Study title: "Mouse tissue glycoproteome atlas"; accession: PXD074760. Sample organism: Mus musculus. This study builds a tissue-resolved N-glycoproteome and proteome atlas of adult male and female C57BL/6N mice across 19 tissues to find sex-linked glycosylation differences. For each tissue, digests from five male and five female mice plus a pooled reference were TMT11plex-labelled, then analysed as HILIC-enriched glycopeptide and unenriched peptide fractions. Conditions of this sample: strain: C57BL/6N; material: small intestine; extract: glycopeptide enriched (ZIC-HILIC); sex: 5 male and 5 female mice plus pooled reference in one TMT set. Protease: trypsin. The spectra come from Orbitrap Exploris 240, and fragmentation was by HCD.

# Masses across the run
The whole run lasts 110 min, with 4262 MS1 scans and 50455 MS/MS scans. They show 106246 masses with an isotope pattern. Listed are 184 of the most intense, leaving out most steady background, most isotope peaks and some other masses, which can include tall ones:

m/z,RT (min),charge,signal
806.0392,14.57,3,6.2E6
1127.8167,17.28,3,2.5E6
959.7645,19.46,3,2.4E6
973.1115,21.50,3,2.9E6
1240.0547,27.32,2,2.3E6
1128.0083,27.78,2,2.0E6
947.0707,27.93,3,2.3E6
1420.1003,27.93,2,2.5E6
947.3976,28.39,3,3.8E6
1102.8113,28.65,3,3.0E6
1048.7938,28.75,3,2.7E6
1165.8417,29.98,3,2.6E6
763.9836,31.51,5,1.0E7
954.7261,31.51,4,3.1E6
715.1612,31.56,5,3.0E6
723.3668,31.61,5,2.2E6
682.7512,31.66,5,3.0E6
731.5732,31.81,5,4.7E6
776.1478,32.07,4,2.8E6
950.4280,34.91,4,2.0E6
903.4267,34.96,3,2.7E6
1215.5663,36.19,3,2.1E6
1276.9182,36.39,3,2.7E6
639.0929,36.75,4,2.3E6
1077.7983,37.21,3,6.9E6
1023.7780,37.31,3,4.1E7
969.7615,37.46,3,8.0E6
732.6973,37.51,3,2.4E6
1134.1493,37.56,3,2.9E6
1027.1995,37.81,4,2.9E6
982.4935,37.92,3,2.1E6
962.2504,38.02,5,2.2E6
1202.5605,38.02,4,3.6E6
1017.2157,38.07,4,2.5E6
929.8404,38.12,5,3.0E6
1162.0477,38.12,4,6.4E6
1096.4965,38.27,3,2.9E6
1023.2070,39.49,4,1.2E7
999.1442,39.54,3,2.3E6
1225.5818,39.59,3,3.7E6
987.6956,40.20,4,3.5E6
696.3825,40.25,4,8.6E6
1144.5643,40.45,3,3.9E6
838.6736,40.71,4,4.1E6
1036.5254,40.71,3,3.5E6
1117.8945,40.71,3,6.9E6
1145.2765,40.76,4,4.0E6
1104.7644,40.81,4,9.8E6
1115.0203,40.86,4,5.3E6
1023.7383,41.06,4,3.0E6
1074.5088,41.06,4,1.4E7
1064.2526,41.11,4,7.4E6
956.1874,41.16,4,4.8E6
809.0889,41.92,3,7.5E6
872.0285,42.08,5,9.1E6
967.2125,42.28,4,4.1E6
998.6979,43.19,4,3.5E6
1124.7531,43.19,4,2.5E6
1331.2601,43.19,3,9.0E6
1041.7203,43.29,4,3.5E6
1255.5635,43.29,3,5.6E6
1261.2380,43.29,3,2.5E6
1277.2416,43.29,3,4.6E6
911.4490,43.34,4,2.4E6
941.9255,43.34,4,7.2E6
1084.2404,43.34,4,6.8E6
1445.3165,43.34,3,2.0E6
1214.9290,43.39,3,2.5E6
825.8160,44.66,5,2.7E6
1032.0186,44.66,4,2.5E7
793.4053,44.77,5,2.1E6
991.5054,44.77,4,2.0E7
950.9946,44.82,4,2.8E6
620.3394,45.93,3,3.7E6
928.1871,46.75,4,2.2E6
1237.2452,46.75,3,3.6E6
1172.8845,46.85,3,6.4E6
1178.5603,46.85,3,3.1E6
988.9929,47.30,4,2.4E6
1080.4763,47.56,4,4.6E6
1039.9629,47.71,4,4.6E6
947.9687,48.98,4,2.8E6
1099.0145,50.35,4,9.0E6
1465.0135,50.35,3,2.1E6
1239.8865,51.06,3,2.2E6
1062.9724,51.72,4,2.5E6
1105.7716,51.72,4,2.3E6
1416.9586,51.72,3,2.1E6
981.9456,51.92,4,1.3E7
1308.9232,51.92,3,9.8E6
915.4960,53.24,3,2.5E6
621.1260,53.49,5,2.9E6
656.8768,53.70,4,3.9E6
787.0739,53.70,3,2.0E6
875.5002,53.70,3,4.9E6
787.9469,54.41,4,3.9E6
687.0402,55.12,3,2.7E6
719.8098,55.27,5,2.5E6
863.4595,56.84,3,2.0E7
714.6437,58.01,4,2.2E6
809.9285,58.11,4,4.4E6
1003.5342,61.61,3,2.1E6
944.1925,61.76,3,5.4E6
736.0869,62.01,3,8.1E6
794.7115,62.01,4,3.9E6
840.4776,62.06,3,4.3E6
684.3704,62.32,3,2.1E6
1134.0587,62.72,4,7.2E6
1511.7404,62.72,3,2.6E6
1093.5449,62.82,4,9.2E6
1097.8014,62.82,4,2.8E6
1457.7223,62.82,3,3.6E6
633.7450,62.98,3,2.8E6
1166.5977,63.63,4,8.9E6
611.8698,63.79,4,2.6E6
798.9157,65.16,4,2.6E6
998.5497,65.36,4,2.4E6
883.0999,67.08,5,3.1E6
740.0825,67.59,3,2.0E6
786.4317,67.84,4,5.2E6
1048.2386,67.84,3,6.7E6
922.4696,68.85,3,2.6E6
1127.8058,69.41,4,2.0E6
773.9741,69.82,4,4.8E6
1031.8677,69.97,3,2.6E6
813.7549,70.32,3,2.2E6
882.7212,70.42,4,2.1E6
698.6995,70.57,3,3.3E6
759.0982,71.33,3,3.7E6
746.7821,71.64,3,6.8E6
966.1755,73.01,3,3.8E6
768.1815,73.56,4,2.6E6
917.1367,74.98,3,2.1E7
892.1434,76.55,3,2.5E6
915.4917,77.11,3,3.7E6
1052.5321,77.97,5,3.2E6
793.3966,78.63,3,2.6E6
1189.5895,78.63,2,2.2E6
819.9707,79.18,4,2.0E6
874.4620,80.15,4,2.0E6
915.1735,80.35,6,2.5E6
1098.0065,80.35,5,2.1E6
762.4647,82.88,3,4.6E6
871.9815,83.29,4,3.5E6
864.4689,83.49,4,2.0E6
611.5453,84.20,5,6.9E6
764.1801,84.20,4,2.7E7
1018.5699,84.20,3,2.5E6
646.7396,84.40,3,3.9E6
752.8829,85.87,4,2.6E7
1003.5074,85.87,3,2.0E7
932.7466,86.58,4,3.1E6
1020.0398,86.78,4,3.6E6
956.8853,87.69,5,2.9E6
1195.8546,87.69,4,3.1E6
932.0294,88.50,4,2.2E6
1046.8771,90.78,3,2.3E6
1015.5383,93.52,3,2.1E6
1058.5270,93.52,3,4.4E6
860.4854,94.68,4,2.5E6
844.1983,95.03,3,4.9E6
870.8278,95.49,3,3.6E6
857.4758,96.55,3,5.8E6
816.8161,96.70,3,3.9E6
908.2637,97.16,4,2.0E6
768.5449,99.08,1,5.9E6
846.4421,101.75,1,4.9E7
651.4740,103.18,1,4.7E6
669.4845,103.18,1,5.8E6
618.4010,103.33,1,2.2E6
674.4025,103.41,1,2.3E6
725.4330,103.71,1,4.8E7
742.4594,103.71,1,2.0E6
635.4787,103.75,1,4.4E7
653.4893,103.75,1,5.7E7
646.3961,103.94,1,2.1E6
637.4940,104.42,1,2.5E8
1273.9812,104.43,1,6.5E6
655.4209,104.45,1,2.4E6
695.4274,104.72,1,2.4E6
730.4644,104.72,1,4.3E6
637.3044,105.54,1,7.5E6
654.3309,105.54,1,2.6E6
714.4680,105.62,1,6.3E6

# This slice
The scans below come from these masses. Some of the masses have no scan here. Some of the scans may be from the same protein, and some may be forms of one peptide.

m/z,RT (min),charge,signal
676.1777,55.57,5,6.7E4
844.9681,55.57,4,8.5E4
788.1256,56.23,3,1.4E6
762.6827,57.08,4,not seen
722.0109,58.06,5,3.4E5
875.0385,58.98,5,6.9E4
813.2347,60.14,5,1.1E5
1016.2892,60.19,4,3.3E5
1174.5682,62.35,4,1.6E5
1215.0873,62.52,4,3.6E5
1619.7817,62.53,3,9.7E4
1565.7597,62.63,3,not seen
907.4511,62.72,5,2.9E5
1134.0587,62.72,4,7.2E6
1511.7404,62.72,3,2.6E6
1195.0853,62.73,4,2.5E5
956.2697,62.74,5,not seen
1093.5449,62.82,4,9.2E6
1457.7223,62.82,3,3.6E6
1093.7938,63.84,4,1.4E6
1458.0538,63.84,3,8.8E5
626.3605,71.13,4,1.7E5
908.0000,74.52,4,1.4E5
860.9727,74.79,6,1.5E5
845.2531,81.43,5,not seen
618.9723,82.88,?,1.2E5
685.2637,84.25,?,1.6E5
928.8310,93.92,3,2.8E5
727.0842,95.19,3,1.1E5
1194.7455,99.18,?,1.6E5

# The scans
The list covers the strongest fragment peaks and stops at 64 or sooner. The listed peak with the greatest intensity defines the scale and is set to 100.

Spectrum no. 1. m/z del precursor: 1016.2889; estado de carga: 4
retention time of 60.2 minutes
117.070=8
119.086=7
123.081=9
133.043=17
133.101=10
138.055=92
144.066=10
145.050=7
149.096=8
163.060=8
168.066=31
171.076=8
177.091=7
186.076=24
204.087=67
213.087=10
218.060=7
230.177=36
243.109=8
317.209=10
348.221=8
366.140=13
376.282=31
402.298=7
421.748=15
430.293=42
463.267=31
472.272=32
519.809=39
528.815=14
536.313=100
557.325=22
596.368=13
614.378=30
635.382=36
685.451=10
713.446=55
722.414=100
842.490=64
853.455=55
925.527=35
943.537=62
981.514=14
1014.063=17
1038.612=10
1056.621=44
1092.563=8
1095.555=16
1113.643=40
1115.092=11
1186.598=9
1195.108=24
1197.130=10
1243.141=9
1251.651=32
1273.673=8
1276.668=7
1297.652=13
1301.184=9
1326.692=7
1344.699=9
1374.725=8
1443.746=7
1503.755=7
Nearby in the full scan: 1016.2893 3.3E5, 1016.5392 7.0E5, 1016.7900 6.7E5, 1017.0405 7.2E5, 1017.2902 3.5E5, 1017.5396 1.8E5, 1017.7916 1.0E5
Fragment annotation:
mz,ion
376.282,y1+
536.313,y2+
635.382,y3+
722.414,y4+
853.455,y5+
981.514,y6+
1095.555,y7+
1297.652,y9+
1014.063,y14++
1115.092,y16++
1195.108,y17++
1251.651,y18++
1301.184,y19++
1344.699,y20++
1503.755,y23++
317.209,b1+
430.293,b2+
614.378,b4+
713.446,b5+
842.490,b6+
943.537,b7+
1056.621,b8+
1113.643,b9+
1273.673,b10+
1374.725,b11+
1197.130,b18++
1326.692,b21++
1186.598,y17-NH3++
1243.141,y18-NH3++
596.368,b4-H2O+
925.527,b7-H2O+
1038.612,b8-H2O+
1443.746,b12-H2O+
402.298,a2+
685.451,a5+
218.060,int. GC[+57.0215]
243.109,int. NQ
133.043,C(cam) immonium
Candidates:
1. [+229.1629]-SLPSVETLGC[+57.0215]TSVIC[+57.0215]SDK[+229.1629]TGTLTTNQMSVC[+57.0215]K[+229.1629] (99%)
Protein: Sarcoplasmic/endoplasmic reticulum calcium ATPase 1 (Atp2a1, Q8R429)

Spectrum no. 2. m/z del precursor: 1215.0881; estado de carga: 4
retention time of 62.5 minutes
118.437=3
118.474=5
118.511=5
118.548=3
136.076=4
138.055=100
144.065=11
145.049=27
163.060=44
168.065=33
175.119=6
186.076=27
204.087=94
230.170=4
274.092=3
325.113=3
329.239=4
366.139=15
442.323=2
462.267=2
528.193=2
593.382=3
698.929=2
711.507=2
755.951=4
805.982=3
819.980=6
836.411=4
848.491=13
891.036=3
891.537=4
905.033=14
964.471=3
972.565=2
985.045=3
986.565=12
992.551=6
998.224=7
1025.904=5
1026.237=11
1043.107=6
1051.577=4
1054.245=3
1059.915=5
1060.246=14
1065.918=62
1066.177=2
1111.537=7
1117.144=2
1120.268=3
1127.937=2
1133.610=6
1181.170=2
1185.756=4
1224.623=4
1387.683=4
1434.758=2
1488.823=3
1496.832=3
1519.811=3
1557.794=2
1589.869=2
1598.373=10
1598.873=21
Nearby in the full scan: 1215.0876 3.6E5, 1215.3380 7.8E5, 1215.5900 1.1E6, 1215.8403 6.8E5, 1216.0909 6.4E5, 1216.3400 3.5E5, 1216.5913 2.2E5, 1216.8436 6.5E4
Fragment annotation:
mz,ion
175.119,y1+
462.267,y4+
329.239,b1+
442.323,b2+
711.507,b4+
1185.756,b8+
593.382,b8++
698.929,b10++
755.951,b11++
819.980,b12++
848.491,b13++
905.033,b14++
986.565,b15++
1043.107,b16++
138.055,HexNAc fragment oxonium
144.065,HexNAc fragment oxonium
168.065,HexNAc-2H2O oxonium
186.076,HexNAc-H2O oxonium
204.087,HexNAc oxonium
366.139,HexHexNAc oxonium
528.193,Hex2HexNAc oxonium
998.224,Y0+++
1065.918,Y1+++
1133.610,Y2+++
1496.832,Y0++
1598.373,Y1++
136.076,Y immonium
230.170,tag ion
1598.873,Y1++ 13C
Candidates:
1. [+229.1629]-VILRPYLTPNNQGLYIFQGNSTVR with an N-glycan of about 1865 Da, composition not settled (90%)
Protein: Aminopeptidase N (Anpep, P97449)

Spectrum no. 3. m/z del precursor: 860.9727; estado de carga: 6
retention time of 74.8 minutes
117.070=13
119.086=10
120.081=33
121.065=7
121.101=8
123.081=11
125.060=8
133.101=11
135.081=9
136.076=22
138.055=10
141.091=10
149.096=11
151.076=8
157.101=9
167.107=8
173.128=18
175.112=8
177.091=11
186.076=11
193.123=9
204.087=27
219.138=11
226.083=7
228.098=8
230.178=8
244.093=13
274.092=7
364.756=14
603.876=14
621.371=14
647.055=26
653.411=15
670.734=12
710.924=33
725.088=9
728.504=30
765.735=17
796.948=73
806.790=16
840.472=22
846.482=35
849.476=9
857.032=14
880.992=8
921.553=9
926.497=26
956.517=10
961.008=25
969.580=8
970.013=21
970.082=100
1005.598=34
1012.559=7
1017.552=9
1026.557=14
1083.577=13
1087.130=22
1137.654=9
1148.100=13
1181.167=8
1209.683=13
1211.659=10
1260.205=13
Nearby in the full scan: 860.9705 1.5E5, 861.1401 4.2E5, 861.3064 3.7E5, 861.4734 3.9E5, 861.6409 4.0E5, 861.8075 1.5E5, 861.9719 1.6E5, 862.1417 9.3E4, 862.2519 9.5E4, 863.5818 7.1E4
Fragment annotation:
mz,ion
728.504,y4+
364.756,y4++
857.032,y11++
921.553,y12++
970.082,y13++
647.055,y13+++
1005.598,y14++
670.734,y14+++
1087.130,y15++
725.088,y15+++
1137.654,y16++
1181.167,y17++
1209.683,y18++
806.790,y18+++
1260.205,y19++
840.472,y19+++
621.371,b3+
849.476,b5+
603.876,b6++
653.411,b7++
710.924,b8++
796.948,b10++
846.482,b11++
926.497,b12++
970.013,b13++
1026.557,b14++
1083.577,b15++
1148.100,b16++
961.008,b13-H2O++
1017.552,b14-H2O++
226.083,int. NE-H2O
244.093,int. NE
120.081,F immonium
136.076,Y immonium
Candidates:
1. [+229.1629]-MFIIDK[+229.1629]VDGDVC[+57.0215]SLNEFSITGSTYAPEGEVLK[+229.1629]NDK[+229.1629]PVR (99%)
Protein: Sarcoplasmic/endoplasmic reticulum calcium ATPase 1 (Atp2a1, Q8R429)

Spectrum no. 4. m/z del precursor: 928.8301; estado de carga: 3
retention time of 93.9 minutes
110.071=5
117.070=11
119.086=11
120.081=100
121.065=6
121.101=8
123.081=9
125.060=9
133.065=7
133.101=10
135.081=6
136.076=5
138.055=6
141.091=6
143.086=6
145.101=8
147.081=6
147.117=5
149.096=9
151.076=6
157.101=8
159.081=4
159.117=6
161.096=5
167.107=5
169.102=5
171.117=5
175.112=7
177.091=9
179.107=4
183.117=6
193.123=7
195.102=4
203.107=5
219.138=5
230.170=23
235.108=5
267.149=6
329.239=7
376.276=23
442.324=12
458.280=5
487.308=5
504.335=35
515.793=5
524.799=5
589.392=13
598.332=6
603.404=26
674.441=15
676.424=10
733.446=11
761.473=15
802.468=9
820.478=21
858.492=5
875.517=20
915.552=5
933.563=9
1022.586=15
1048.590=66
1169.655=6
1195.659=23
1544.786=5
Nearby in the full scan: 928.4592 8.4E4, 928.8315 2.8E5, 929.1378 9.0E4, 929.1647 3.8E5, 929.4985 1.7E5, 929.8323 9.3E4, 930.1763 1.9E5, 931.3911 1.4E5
Fragment annotation:
mz,ion
376.276,y1+
504.335,y2+
603.404,y3+
674.441,y4+
761.473,y5+
875.517,y6+
1022.586,y7+
1169.655,y8+
329.239,b1+
442.324,b2+
589.392,b3+
676.424,b4+
733.446,b5+
820.478,b6+
933.563,b7+
1048.590,b8+
1195.659,b9+
1544.786,b12+
487.308,y2-NH3+
858.492,y6-NH3+
802.468,b6-H2O+
915.552,b7-H2O+
235.108,int. FS
120.081,F immonium
230.170,tag ion
Candidates:
1. [+229.1629]-VIFSGSLDFFSDAFFNSAVQK[+229.1629] (99%)
Protein: Dolichyl-diphosphooligosaccharide--protein glycosyltransferase 48 kDa subunit (Ddost, O54734)

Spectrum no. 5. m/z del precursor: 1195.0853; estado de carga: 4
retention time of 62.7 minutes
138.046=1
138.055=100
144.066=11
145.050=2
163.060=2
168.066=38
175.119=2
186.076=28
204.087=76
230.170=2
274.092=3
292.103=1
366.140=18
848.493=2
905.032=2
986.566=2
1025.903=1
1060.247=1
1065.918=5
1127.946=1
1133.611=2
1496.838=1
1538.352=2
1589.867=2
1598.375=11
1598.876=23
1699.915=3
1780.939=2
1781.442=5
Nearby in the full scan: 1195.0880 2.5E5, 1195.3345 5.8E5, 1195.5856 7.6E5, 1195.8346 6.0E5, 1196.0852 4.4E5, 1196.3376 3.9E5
Fragment annotation: no ion series assigned
Candidates: unknown

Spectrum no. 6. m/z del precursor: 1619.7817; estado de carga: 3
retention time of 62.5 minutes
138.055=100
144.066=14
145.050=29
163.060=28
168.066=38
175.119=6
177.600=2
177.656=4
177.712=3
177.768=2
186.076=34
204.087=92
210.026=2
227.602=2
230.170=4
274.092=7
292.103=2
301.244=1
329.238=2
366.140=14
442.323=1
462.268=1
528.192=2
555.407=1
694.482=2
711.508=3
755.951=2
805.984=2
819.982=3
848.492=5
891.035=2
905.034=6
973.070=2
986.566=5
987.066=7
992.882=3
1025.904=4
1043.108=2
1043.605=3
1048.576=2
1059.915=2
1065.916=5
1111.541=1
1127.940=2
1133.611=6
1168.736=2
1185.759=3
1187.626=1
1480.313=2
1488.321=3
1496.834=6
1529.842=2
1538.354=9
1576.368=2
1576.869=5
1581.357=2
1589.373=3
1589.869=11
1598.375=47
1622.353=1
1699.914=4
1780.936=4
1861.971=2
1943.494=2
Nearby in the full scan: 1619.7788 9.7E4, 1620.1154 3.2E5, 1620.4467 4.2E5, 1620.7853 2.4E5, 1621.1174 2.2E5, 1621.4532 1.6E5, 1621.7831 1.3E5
Fragment annotation:
mz,ion
175.119,y1+
462.268,y4+
329.238,b1+
442.323,b2+
555.407,b3+
711.508,b4+
1185.759,b8+
755.951,b11++
819.982,b12++
848.492,b13++
905.034,b14++
986.566,b15++
1043.108,b16++
694.482,b4-NH3+
1168.736,b8-NH3+
301.244,a1+
138.055,HexNAc fragment oxonium
144.066,HexNAc fragment oxonium
168.066,HexNAc-2H2O oxonium
186.076,HexNAc-H2O oxonium
204.087,HexNAc oxonium
366.140,HexHexNAc oxonium
528.192,Hex2HexNAc oxonium
1065.916,Y1+++
1133.611,Y2+++
1187.626,Y3+++
1496.834,Y0++
1598.375,Y1++
1699.914,Y2++
1780.936,Y3++
1861.971,Y4++
230.170,tag ion
987.066,b15++ 13C
1043.605,b16++ 13C
Candidates:
1. [+229.1629]-VILRPYLTPNNQGLYIFQGNSTVR with an N-glycan of about 1865 Da, composition not settled (90%)
Protein: Aminopeptidase N (Anpep, P97449)

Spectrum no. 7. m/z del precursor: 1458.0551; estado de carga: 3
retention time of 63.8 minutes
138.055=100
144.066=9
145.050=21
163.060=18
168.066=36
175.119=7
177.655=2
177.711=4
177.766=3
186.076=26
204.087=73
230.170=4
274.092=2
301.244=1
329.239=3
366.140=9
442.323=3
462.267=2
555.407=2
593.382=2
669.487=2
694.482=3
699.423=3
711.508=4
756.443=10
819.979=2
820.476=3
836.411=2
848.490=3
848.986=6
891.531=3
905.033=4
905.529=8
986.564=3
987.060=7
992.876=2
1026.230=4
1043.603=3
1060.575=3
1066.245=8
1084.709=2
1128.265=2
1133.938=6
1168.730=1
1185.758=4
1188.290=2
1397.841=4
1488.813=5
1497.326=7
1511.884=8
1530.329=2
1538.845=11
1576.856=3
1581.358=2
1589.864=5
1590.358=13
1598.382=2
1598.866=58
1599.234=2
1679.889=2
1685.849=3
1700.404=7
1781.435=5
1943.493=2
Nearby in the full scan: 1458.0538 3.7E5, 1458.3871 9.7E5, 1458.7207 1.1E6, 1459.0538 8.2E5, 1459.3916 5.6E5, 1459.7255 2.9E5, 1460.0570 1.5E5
Fragment annotation: no ion series assigned
Candidates: no confident match

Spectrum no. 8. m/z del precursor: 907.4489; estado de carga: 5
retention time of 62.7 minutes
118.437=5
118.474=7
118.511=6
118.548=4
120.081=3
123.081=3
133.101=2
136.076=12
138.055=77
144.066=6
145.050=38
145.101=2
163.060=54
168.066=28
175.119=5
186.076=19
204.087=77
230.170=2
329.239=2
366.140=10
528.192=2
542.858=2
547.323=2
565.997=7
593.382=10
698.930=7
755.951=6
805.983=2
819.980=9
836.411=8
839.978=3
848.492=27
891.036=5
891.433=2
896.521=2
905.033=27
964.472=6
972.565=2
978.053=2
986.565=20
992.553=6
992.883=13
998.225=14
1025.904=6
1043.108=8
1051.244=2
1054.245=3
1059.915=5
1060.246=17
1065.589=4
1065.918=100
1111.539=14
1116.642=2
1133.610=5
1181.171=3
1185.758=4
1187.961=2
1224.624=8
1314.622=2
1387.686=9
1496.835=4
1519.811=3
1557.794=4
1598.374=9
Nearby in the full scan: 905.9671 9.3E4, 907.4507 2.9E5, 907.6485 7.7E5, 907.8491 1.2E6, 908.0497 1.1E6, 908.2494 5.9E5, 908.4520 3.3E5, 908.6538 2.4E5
Fragment annotation:
mz,ion
175.119,y1+
329.239,b1+
542.858,b7++
1185.758,b8+
593.382,b8++
698.930,b10++
755.951,b11++
819.980,b12++
848.492,b13++
905.033,b14++
986.565,b15++
1043.108,b16++
1116.642,b17++
891.433,y8-NH3+
839.978,b13-NH3++
896.521,b14-NH3++
978.053,b15-NH3++
138.055,HexNAc fragment oxonium
144.066,HexNAc fragment oxonium
168.066,HexNAc-2H2O oxonium
186.076,HexNAc-H2O oxonium
204.087,HexNAc oxonium
366.140,HexHexNAc oxonium
528.192,Hex2HexNAc oxonium
998.225,Y0+++
1065.918,Y1+++
1133.610,Y2+++
1496.835,Y0++
1598.374,Y1++
120.081,F immonium
136.076,Y immonium
230.170,tag ion
Candidates:
1. [+229.1629]-VILRPYLTPNNQGLYIFQGN[+1540.5285]STVR (90%)
Protein: Aminopeptidase N (Anpep, P97449)

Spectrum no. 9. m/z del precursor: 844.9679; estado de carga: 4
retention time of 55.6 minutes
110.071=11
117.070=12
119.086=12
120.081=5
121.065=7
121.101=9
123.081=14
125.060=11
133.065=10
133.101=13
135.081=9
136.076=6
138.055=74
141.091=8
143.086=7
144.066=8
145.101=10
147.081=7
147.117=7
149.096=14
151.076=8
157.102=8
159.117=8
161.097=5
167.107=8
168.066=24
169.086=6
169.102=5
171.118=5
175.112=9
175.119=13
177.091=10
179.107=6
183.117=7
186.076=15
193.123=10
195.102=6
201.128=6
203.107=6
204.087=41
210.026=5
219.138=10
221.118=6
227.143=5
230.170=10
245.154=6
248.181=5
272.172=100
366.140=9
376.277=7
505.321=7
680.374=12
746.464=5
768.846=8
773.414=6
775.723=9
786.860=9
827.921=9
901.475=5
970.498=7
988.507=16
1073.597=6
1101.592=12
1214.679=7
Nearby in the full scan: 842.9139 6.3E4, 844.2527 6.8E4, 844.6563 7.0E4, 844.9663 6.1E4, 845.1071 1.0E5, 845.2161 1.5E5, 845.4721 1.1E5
Fragment annotation:
mz,ion
175.119,y1+
272.172,y2+
680.374,y6+
773.414,b7+
901.475,b8+
988.507,b9+
1101.592,b10+
1214.679,b11+
970.498,b9-H2O+
1073.597,a10+
110.071,H immonium
230.170,tag ion
Candidates:
1. STTLRVDQSILTGESVSVIK[+229.1629]HTDPVPDPR (90%)
Protein: Sarcoplasmic/endoplasmic reticulum calcium ATPase 1 (Atp2a1, Q8R429) (or a close relative)

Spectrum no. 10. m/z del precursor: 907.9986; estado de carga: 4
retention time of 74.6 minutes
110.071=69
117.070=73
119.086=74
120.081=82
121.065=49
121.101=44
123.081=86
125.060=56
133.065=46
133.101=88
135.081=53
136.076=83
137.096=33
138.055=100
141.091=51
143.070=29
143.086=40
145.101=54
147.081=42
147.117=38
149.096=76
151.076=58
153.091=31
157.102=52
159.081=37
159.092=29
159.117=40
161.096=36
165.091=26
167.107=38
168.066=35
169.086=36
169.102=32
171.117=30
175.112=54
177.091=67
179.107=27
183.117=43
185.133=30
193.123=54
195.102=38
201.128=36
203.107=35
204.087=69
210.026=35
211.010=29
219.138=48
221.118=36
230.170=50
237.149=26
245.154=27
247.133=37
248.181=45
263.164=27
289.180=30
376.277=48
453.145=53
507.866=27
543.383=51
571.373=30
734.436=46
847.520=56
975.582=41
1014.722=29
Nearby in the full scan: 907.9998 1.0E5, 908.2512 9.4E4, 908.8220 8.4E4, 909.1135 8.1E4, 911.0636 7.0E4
Fragment annotation:
mz,ion
376.277,y1+
1014.722,y5+
507.866,y5++
543.383,y6++
571.373,b3+
734.436,b4+
847.520,b5+
975.582,b6+
136.076,Y immonium
Candidates:
1. [+229.1629]-IVEYLQSYDEITAMTGDGVNDAPALK[+229.1629]K[+229.1629] (90%)
Protein: Sarcoplasmic/endoplasmic reticulum calcium ATPase 1 (Atp2a1, Q8R429)

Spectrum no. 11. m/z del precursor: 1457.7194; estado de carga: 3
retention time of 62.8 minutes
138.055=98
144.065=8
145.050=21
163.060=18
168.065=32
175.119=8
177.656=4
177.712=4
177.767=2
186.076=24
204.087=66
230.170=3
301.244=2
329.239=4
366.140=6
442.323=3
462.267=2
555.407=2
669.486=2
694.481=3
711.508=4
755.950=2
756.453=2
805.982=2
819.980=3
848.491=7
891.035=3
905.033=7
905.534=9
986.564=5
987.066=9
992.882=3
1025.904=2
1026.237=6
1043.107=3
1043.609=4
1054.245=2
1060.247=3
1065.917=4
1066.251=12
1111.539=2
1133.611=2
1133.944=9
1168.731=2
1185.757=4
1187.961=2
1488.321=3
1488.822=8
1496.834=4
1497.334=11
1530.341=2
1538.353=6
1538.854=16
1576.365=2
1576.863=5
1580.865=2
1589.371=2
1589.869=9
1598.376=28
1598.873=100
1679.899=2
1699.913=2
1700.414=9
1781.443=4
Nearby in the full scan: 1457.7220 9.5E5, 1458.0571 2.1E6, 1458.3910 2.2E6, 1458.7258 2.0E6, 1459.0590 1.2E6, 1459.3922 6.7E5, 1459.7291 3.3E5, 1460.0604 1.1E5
Fragment annotation:
mz,ion
175.119,y1+
462.267,y4+
329.239,b1+
442.323,b2+
555.407,b3+
711.508,b4+
1185.757,b8+
755.950,b11++
819.980,b12++
848.491,b13++
905.033,b14++
986.564,b15++
1043.107,b16++
694.481,b4-NH3+
1168.731,b8-NH3+
301.244,a1+
138.055,HexNAc fragment oxonium
144.065,HexNAc fragment oxonium
168.065,HexNAc-2H2O oxonium
186.076,HexNAc-H2O oxonium
204.087,HexNAc oxonium
366.140,HexHexNAc oxonium
1065.917,Y1+++
1133.611,Y2+++
1496.834,Y0++
1598.376,Y1++
1699.913,Y2++
230.170,tag ion
756.453,b11++ 13C
905.534,b14++ 13C
987.066,b15++ 13C
1043.609,b16++ 13C
1066.251,Y1+++ 13C
1497.334,Y0++ 13C
1598.873,Y1++ 13C
Candidates:
1. [+229.1629]-VILRPYLTPNNQGLYIFQGN[+1378.4757]STVR (90%)
Protein: Aminopeptidase N (Anpep, P97449)

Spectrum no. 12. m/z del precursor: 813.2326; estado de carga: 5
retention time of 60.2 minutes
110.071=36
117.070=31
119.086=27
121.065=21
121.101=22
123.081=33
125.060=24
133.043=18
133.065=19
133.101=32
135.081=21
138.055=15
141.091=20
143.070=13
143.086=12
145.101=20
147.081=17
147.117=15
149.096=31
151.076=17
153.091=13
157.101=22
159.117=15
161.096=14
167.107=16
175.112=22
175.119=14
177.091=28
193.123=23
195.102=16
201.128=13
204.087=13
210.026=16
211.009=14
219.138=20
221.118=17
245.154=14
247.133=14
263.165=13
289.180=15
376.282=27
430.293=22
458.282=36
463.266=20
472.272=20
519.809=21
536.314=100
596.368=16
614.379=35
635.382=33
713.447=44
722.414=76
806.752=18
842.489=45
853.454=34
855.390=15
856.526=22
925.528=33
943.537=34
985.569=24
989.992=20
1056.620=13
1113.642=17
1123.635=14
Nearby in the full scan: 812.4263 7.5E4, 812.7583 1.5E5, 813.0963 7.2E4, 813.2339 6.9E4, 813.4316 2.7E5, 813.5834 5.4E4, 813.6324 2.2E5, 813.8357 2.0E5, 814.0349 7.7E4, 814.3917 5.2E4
Same neutral mass as scan 1, in a different charge state and at about the same time. Recurring here: scan 1's b7+, b8+, b9+, y1+, y2+, y3+, y4+ and y5+.
Fragment annotation:
mz,ion
376.282,y1+
536.314,y2+
635.382,y3+
722.414,y4+
853.454,y5+
430.293,b2+
614.379,b4+
713.447,b5+
842.489,b6+
943.537,b7+
1056.620,b8+
1113.642,b9+
596.368,b4-H2O+
925.528,b7-H2O+
133.043,C(cam) immonium
Candidates:
1. [+229.1629]-SLPSVETLGC[+57.0215]TSVIC[+57.0215]SDK[+229.1629]TGTLTTNQMSVC[+57.0215]K[+229.1629] (90%)
Protein: Sarcoplasmic/endoplasmic reticulum calcium ATPase 1 (Atp2a1, Q8R429)

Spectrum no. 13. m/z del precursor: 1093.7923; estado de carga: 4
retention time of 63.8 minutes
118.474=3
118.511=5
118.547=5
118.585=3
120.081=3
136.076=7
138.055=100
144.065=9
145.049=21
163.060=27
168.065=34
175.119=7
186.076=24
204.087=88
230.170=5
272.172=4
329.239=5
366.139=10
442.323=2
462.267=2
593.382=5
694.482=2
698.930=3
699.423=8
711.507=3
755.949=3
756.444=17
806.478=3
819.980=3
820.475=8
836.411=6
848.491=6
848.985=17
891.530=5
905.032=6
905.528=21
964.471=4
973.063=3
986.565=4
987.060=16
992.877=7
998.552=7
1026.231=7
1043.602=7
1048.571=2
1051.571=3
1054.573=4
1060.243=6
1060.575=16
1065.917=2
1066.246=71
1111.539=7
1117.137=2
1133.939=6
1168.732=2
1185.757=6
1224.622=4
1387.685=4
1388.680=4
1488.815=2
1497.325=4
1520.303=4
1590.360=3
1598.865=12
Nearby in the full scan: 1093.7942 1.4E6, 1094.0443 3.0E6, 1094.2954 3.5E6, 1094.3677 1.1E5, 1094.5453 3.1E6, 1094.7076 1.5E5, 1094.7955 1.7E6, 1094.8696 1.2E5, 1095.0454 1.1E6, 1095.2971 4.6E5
Fragment annotation: no ion series assigned
Candidates: not identified

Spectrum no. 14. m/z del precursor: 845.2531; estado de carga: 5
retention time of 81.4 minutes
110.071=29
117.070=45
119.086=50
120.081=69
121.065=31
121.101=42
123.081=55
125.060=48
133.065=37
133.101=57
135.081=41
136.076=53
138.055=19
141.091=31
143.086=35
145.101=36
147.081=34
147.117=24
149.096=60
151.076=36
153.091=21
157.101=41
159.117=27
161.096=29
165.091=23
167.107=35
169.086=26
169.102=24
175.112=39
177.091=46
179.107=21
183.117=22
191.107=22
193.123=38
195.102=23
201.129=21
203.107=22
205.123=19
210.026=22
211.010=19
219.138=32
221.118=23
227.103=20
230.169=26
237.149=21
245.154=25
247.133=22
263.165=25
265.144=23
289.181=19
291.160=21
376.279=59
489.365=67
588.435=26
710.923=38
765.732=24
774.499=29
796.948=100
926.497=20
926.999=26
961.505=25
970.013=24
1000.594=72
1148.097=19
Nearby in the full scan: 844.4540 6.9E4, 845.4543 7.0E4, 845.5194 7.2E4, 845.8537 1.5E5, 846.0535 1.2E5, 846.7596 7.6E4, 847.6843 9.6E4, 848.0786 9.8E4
Relative to scan 3, this peptide measures about 938.56 Da lighter. Shared peaks include scan 3's b8++, b10++, b12++, b13++ and b16++.
Fragment annotation:
mz,ion
376.279,y1+
489.365,y2+
588.435,y3+
774.499,y5+
1000.594,y7+
710.923,b8++
796.948,b10++
926.497,b12++
970.013,b13++
1148.097,b16++
961.505,b13-NH3++
120.081,F immonium
136.076,Y immonium
926.999,b12++ 13C
Candidates:
1. [+229.1629]-MFIIDK[+229.1629]VDGDVC[+57.0215]SLNEFSITGSTYAPEGEVLK[+229.1629] (90%)
Protein: Sarcoplasmic/endoplasmic reticulum calcium ATPase 1 (Atp2a1, Q8R429)

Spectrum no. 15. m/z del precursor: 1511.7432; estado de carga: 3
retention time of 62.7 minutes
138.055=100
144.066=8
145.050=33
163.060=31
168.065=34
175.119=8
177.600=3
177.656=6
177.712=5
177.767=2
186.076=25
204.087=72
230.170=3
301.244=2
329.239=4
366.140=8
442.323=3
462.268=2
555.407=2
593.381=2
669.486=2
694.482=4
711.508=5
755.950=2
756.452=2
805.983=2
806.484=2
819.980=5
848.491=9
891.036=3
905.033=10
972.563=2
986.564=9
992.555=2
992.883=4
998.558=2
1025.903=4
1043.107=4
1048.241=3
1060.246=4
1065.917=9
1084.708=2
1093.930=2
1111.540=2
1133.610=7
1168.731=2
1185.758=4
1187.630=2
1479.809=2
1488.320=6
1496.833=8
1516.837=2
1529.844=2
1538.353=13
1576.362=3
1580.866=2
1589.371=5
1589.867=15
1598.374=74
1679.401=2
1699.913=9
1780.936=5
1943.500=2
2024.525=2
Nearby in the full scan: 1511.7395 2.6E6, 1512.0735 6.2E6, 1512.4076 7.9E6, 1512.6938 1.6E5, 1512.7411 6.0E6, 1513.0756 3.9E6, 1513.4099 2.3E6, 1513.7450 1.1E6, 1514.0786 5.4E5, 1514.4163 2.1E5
Fragment annotation:
mz,ion
175.119,y1+
462.268,y4+
329.239,b1+
442.323,b2+
555.407,b3+
711.508,b4+
1084.708,b7+
1185.758,b8+
593.381,b8++
755.950,b11++
819.980,b12++
848.491,b13++
905.033,b14++
986.564,b15++
1043.107,b16++
694.482,b4-NH3+
1168.731,b8-NH3+
301.244,a1+
138.055,HexNAc fragment oxonium
144.066,HexNAc fragment oxonium
168.065,HexNAc-2H2O oxonium
186.076,HexNAc-H2O oxonium
204.087,HexNAc oxonium
366.140,HexHexNAc oxonium
1065.917,Y1+++
1133.610,Y2+++
1187.630,Y3+++
1496.833,Y0++
1598.374,Y1++
1699.913,Y2++
1780.936,Y3++
230.170,tag ion
756.452,b11++ 13C
Candidates:
1. [+229.1629]-VILRPYLTPNNQGLYIFQGN[+1540.5285]STVR (90%)
Protein: Aminopeptidase N (Anpep, P97449)

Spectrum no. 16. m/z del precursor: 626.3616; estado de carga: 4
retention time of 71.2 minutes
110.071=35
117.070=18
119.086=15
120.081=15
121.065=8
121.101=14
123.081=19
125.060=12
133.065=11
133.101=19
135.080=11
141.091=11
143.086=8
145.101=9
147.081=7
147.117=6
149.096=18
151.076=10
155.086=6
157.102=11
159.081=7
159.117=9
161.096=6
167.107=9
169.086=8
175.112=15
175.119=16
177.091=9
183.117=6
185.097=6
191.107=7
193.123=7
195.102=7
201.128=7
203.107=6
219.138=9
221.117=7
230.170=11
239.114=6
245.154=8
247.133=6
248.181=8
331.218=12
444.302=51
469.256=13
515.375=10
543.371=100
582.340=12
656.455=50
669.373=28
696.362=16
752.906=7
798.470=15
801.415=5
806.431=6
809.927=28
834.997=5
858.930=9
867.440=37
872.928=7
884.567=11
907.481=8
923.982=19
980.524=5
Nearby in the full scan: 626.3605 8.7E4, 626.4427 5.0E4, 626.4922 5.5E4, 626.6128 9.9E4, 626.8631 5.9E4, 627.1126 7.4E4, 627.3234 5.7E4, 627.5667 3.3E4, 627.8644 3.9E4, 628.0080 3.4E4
Fragment annotation:
mz,ion
175.119,y1+
469.256,y3+
582.340,y4+
669.373,y5+
806.431,y6+
907.481,y7+
696.362,y11++
752.906,y12++
809.927,y13++
867.440,y14++
923.982,y15++
980.524,y16++
331.218,b1+
444.302,b2+
543.371,b3+
656.455,b4+
884.567,b6+
798.470,b12++
801.415,y13-NH3++
858.930,y14-NH3++
515.375,a3+
239.114,int. TH
110.071,H immonium
120.081,F immonium
230.170,tag ion
Candidates:
1. [+229.1629]-TLVLLDNLNVRDTHSLFFR (99%)
Protein: Dolichyl-diphosphooligosaccharide--protein glycosyltransferase 48 kDa subunit (Ddost, O54734)

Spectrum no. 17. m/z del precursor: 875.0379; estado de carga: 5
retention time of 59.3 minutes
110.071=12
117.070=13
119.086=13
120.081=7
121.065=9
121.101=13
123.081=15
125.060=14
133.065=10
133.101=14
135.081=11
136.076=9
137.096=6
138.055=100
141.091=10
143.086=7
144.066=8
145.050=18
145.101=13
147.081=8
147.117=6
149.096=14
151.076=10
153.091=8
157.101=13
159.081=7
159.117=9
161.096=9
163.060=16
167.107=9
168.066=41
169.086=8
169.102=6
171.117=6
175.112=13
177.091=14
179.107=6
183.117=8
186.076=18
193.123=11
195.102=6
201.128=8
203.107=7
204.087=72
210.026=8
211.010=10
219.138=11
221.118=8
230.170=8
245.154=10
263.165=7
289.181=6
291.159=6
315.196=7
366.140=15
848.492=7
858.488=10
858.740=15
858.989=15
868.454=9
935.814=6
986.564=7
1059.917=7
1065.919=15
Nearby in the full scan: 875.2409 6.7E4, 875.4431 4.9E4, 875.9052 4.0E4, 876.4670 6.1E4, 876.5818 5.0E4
Fragment annotation: no ion series assigned
Candidates: unknown

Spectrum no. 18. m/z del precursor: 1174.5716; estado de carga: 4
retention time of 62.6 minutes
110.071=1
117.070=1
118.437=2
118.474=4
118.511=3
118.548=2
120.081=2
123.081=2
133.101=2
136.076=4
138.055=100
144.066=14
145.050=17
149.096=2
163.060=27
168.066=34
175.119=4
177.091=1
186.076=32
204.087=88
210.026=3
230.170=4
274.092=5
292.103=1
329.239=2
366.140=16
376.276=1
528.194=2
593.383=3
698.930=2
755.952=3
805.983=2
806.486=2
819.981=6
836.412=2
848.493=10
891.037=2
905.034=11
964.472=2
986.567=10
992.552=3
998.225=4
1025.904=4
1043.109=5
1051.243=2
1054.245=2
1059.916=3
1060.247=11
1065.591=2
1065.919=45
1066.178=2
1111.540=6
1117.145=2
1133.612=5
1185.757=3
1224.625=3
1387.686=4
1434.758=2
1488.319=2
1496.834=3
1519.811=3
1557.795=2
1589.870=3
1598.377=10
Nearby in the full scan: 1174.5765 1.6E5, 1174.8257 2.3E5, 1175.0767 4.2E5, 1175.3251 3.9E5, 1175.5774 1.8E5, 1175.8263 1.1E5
Fragment annotation:
mz,ion
175.119,y1+
329.239,b1+
1185.757,b8+
593.383,b8++
698.930,b10++
755.952,b11++
819.981,b12++
848.493,b13++
905.034,b14++
986.567,b15++
1043.109,b16++
138.055,HexNAc fragment oxonium
144.066,HexNAc fragment oxonium
168.066,HexNAc-2H2O oxonium
186.076,HexNAc-H2O oxonium
204.087,HexNAc oxonium
366.140,HexHexNAc oxonium
528.194,Hex2HexNAc oxonium
998.225,Y0+++
1065.919,Y1+++
1133.612,Y2+++
1496.834,Y0++
1598.377,Y1++
120.081,F immonium
136.076,Y immonium
230.170,tag ion
Candidates:
1. [+229.1629]-VILRPYLTPNNQGLYIFQGNSTVR carrying about 1703 Da of N-glycan of unsettled composition (90%)
Protein: Aminopeptidase N (Anpep, P97449)

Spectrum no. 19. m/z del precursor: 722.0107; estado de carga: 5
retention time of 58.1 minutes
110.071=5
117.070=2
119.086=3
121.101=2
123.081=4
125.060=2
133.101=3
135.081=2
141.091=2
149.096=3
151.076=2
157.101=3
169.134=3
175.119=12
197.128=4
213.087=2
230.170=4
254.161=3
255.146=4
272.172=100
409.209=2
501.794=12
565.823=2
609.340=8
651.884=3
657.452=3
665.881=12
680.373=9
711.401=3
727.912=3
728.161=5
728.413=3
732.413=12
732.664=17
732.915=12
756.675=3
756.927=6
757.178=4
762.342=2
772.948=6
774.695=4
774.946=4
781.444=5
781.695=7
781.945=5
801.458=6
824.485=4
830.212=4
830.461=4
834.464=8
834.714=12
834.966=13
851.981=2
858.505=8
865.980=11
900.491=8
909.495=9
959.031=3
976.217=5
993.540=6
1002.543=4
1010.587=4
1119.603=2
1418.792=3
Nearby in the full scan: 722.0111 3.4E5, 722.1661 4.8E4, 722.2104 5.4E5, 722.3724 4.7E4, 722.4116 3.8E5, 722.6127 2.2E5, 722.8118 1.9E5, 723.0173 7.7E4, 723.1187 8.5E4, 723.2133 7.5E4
Against scan 9, this peptide measures about 229.17 Da heavier. Shared peaks include scan 9's y1+, y2+ and y6+.
Fragment annotation:
mz,ion
175.119,y1+
272.172,y2+
680.373,y6+
501.794,b7++
565.823,b8++
609.340,b9++
665.881,b10++
772.948,b12++
801.458,b13++
865.980,b14++
909.495,b15++
959.031,b16++
1002.543,b17++
858.505,b20+++
976.217,b23+++
254.161,y2-H2O+
255.146,y2-NH3+
900.491,b15-H2O++
993.540,b17-H2O++
169.134,int. PV-CO
197.128,int. PV
213.087,int. DP
409.209,int. DPVP
657.452,int. SVIK[+229.1629]
711.401,int. K[+229.1629]HTD
110.071,H immonium
230.170,tag ion
Candidates:
1. [+229.1629]-STTLRVDQSILTGESVSVIK[+229.1629]HTDPVPDPR (99%)
Protein: Sarcoplasmic/endoplasmic reticulum calcium ATPase 1 (Atp2a1, Q8R429) (or a close relative)

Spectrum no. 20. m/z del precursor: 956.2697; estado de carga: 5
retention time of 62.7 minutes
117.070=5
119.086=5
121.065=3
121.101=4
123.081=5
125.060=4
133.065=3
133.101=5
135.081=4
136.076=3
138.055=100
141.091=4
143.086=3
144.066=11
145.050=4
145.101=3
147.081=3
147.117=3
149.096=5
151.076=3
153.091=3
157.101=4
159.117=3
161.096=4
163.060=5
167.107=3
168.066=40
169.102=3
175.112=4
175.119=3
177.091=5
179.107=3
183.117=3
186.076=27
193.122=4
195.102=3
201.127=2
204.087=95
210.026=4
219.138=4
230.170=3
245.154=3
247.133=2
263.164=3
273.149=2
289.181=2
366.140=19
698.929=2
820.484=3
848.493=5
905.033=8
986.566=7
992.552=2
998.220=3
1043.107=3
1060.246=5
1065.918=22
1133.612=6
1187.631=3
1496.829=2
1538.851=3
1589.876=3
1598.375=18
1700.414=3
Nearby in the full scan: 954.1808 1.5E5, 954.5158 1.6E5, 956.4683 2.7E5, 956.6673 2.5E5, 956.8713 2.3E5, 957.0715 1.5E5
Fragment annotation:
mz,ion
175.119,y1+
698.929,b10++
848.493,b13++
905.033,b14++
986.566,b15++
1043.107,b16++
138.055,HexNAc fragment oxonium
144.066,HexNAc fragment oxonium
168.066,HexNAc-2H2O oxonium
186.076,HexNAc-H2O oxonium
204.087,HexNAc oxonium
366.140,HexHexNAc oxonium
998.220,Y0+++
1065.918,Y1+++
1133.612,Y2+++
1187.631,Y3+++
1496.829,Y0++
1598.375,Y1++
136.076,Y immonium
230.170,tag ion
Candidates:
1. [+229.1629]-VILRPYLTPNNQGLYIFQGN[+1784.6344]STVR (90%)
Protein: Aminopeptidase N (Anpep, P97449)

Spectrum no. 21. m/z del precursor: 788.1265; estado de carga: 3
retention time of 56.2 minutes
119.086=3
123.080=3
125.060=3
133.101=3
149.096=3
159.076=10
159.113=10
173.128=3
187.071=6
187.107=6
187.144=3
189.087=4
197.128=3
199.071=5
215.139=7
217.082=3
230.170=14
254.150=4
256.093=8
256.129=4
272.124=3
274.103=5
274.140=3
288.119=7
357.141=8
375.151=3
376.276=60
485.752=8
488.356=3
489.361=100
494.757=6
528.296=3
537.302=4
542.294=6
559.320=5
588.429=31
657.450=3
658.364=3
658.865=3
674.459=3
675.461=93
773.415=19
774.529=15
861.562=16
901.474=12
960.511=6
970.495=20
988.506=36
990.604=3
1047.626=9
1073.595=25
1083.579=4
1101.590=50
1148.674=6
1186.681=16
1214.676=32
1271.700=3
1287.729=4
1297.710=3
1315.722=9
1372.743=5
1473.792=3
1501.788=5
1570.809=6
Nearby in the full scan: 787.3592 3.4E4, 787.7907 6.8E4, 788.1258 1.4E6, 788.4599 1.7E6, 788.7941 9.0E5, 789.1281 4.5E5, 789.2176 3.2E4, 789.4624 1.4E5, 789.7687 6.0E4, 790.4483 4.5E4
Relative to scan 9, the neutral mass is about 1014.48 Da lighter. Recurring here: scan 9's b7+, b8+, b9+, b10+ and b11+.
Fragment annotation:
mz,ion
376.276,y1+
489.361,y2+
588.429,y3+
675.461,y4+
774.529,y5+
861.562,y6+
990.604,y7+
1047.626,y8+
1148.674,y9+
189.087,b2+
559.320,b5+
773.415,b7+
901.474,b8+
988.506,b9+
494.757,b9++
1101.590,b10+
1214.676,b11+
1315.722,b12+
658.364,b12++
1372.743,b13+
1501.788,b14+
657.450,y4-H2O+
272.124,b3-H2O+
542.294,b5-NH3+
970.495,b9-H2O+
485.752,b9-H2O++
1083.579,b10-H2O+
1297.710,b12-H2O+
1570.809,b15-H2O+
960.511,a9+
1073.595,a10+
1186.681,a11+
1287.729,a12+
1473.792,a14+
159.076,int. TG
159.113,int. SV-CO
187.071,int. GE
187.107,int. SV
187.144,int. TL-CO
197.128,int. TL-H2O
199.071,int. ES-H2O
215.139,int. TL
217.082,int. ES
256.093,int. GES-H2O
256.129,int. SVS-H2O
274.103,int. GES
274.140,int. SVS
288.119,int. TGE
375.151,int. TGES
230.170,tag ion
658.865,b12++ 13C
Candidates:
1. STTLRVDQSILTGESVSVIK[+229.1629] (99%)
Protein: Sarcoplasmic/endoplasmic reticulum calcium ATPase 1 (Atp2a1, Q8R429) (or a close relative)

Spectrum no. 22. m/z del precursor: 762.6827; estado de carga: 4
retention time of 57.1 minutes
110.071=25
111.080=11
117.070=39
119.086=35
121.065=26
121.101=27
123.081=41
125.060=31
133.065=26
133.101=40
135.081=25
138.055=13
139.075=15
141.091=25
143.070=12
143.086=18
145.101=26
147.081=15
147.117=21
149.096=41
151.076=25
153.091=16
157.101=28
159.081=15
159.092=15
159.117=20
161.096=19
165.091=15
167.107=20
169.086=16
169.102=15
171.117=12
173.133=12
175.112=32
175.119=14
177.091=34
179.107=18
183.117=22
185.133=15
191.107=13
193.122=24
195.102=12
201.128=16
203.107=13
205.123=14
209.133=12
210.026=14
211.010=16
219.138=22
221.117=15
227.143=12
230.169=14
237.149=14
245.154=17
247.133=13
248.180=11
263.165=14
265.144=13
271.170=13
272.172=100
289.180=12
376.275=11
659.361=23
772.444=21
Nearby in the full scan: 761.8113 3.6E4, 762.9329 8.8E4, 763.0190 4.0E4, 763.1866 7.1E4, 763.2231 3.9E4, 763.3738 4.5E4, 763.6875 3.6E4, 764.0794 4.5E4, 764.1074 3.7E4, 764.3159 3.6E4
Relative to scan 9, this peptide measures about 329.14 Da lighter. The peaks in common include scan 9's y1+ and y2+. Shifted by that mass: scan 9's b9+ to 659.361 (b4+ here), b10+ to 772.444 (b5+ here).
Fragment annotation:
mz,ion
175.119,y1+
272.172,y2+
659.361,b4+
772.444,b5+
110.071,H immonium
230.169,tag ion
Candidates:
1. [+229.1629]-VDQSILTGESVSVIK[+229.1629]HTDPVPDPR (60%)
Protein: Sarcoplasmic/endoplasmic reticulum calcium ATPase 1 (Atp2a1, Q8R429) (or a close relative), if the peptide is right

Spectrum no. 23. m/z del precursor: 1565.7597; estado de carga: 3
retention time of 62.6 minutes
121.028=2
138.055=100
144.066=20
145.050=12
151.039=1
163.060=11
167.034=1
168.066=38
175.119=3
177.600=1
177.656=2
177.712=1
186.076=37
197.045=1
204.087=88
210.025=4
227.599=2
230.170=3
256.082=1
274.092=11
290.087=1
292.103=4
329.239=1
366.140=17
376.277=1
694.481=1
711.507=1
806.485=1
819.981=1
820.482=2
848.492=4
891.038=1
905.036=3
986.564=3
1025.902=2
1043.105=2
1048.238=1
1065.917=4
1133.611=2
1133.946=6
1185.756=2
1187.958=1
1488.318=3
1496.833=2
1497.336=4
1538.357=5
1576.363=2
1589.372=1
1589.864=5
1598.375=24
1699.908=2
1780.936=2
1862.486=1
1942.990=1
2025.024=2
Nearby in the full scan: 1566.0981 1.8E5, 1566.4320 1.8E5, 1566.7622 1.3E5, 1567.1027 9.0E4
Fragment annotation:
mz,ion
175.119,y1+
329.239,b1+
711.507,b4+
1185.756,b8+
819.981,b12++
848.492,b13++
905.036,b14++
986.564,b15++
1043.105,b16++
694.481,b4-NH3+
138.055,HexNAc fragment oxonium
144.066,HexNAc fragment oxonium
168.066,HexNAc-2H2O oxonium
186.076,HexNAc-H2O oxonium
204.087,HexNAc oxonium
366.140,HexHexNAc oxonium
1065.917,Y1+++
1133.611,Y2+++
1496.833,Y0++
1598.375,Y1++
1699.908,Y2++
1780.936,Y3++
1942.990,Y5++
230.170,tag ion
820.482,b12++ 13C
1133.946,Y2+++ 13C
1497.336,Y0++ 13C
Candidates:
1. [+229.1629]-VILRPYLTPNNQGLYIFQGNSTVR with an N-glycan of about 1703 Da, composition not settled (90%)
Protein: Aminopeptidase N (Anpep, P97449)

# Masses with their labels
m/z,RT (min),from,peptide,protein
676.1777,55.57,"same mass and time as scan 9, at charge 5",STTLRVDQSILTGESVSVIK[+229.1629]HTDPVPDPR,Atp2a1 (or a close relative)
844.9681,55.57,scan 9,STTLRVDQSILTGESVSVIK[+229.1629]HTDPVPDPR,Atp2a1 (or a close relative)
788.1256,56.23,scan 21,STTLRVDQSILTGESVSVIK[+229.1629],Atp2a1 (or a close relative)
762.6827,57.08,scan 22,[+229.1629]-VDQSILTGESVSVIK[+229.1629]HTDPVPDPR (uncertain),"Atp2a1 (or a close relative), if the peptide is right"
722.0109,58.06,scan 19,[+229.1629]-STTLRVDQSILTGESVSVIK[+229.1629]HTDPVPDPR,Atp2a1 (or a close relative)
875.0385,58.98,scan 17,unknown,-
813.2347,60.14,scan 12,[+229.1629]-SLPSVETLGC[+57.0215]TSVIC[+57.0215]SDK[+229.1629]TGTLTTNQMSVC[+57.0215]K[+229.1629],Atp2a1
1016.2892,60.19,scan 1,[+229.1629]-SLPSVETLGC[+57.0215]TSVIC[+57.0215]SDK[+229.1629]TGTLTTNQMSVC[+57.0215]K[+229.1629],Atp2a1
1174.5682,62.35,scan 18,[+229.1629]-VILRPYLTPNNQGLYIFQGNSTVR carrying about 1703 Da of N-glycan of unsettled composition,Anpep
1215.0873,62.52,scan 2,"[+229.1629]-VILRPYLTPNNQGLYIFQGNSTVR with an N-glycan of about 1865 Da, composition not settled",Anpep
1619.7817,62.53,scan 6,[+229.1629]-VILRPYLTPNNQGLYIFQGNSTVR carrying about 1865 Da of N-glycan of unsettled composition,Anpep
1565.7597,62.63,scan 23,[+229.1629]-VILRPYLTPNNQGLYIFQGNSTVR plus an N-glycan near 1703 Da; its composition is open,Anpep
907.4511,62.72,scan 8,[+229.1629]-VILRPYLTPNNQGLYIFQGN[+1540.5285]STVR,Anpep
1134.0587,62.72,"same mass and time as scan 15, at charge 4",[+229.1629]-VILRPYLTPNNQGLYIFQGN[+1540.5285]STVR,Anpep
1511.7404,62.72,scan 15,[+229.1629]-VILRPYLTPNNQGLYIFQGN[+1540.5285]STVR,Anpep
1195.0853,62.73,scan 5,unknown,-
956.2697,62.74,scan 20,[+229.1629]-VILRPYLTPNNQGLYIFQGN[+1784.6344]STVR,Anpep
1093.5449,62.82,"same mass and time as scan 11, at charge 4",[+229.1629]-VILRPYLTPNNQGLYIFQGN[+1378.4757]STVR,Anpep
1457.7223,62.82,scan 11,[+229.1629]-VILRPYLTPNNQGLYIFQGN[+1378.4757]STVR,Anpep
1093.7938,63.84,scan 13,unknown,-
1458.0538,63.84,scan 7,unknown,-
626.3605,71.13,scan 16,[+229.1629]-TLVLLDNLNVRDTHSLFFR,Ddost
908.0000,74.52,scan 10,[+229.1629]-IVEYLQSYDEITAMTGDGVNDAPALK[+229.1629]K[+229.1629],Atp2a1
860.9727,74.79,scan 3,[+229.1629]-MFIIDK[+229.1629]VDGDVC[+57.0215]SLNEFSITGSTYAPEGEVLK[+229.1629]NDK[+229.1629]PVR,Atp2a1
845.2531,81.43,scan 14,[+229.1629]-MFIIDK[+229.1629]VDGDVC[+57.0215]SLNEFSITGSTYAPEGEVLK[+229.1629],Atp2a1
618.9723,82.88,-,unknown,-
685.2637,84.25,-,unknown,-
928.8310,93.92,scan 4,[+229.1629]-VIFSGSLDFFSDAFFNSAVQK[+229.1629],Ddost
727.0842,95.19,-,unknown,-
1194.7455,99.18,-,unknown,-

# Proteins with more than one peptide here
- Scans 1, 3, 9, 10, 12, 14, 19 and 21: 6 peptides of Sarcoplasmic/endoplasmic reticulum calcium ATPase 1 (Atp2a1, Q8R429). These scans cover residues 170-198, 335-403 and 687-713 of its 994 residues. 2 of the peptides could also come from a close relative. Scan 22 may belong here too.
- Scans 4 and 16: 2 peptides of Dolichyl-diphosphooligosaccharide--protein glycosyltransferase 48 kDa subunit (Ddost, O54734). These scans cover residues 32-50 and 240-260 of its 441 residues.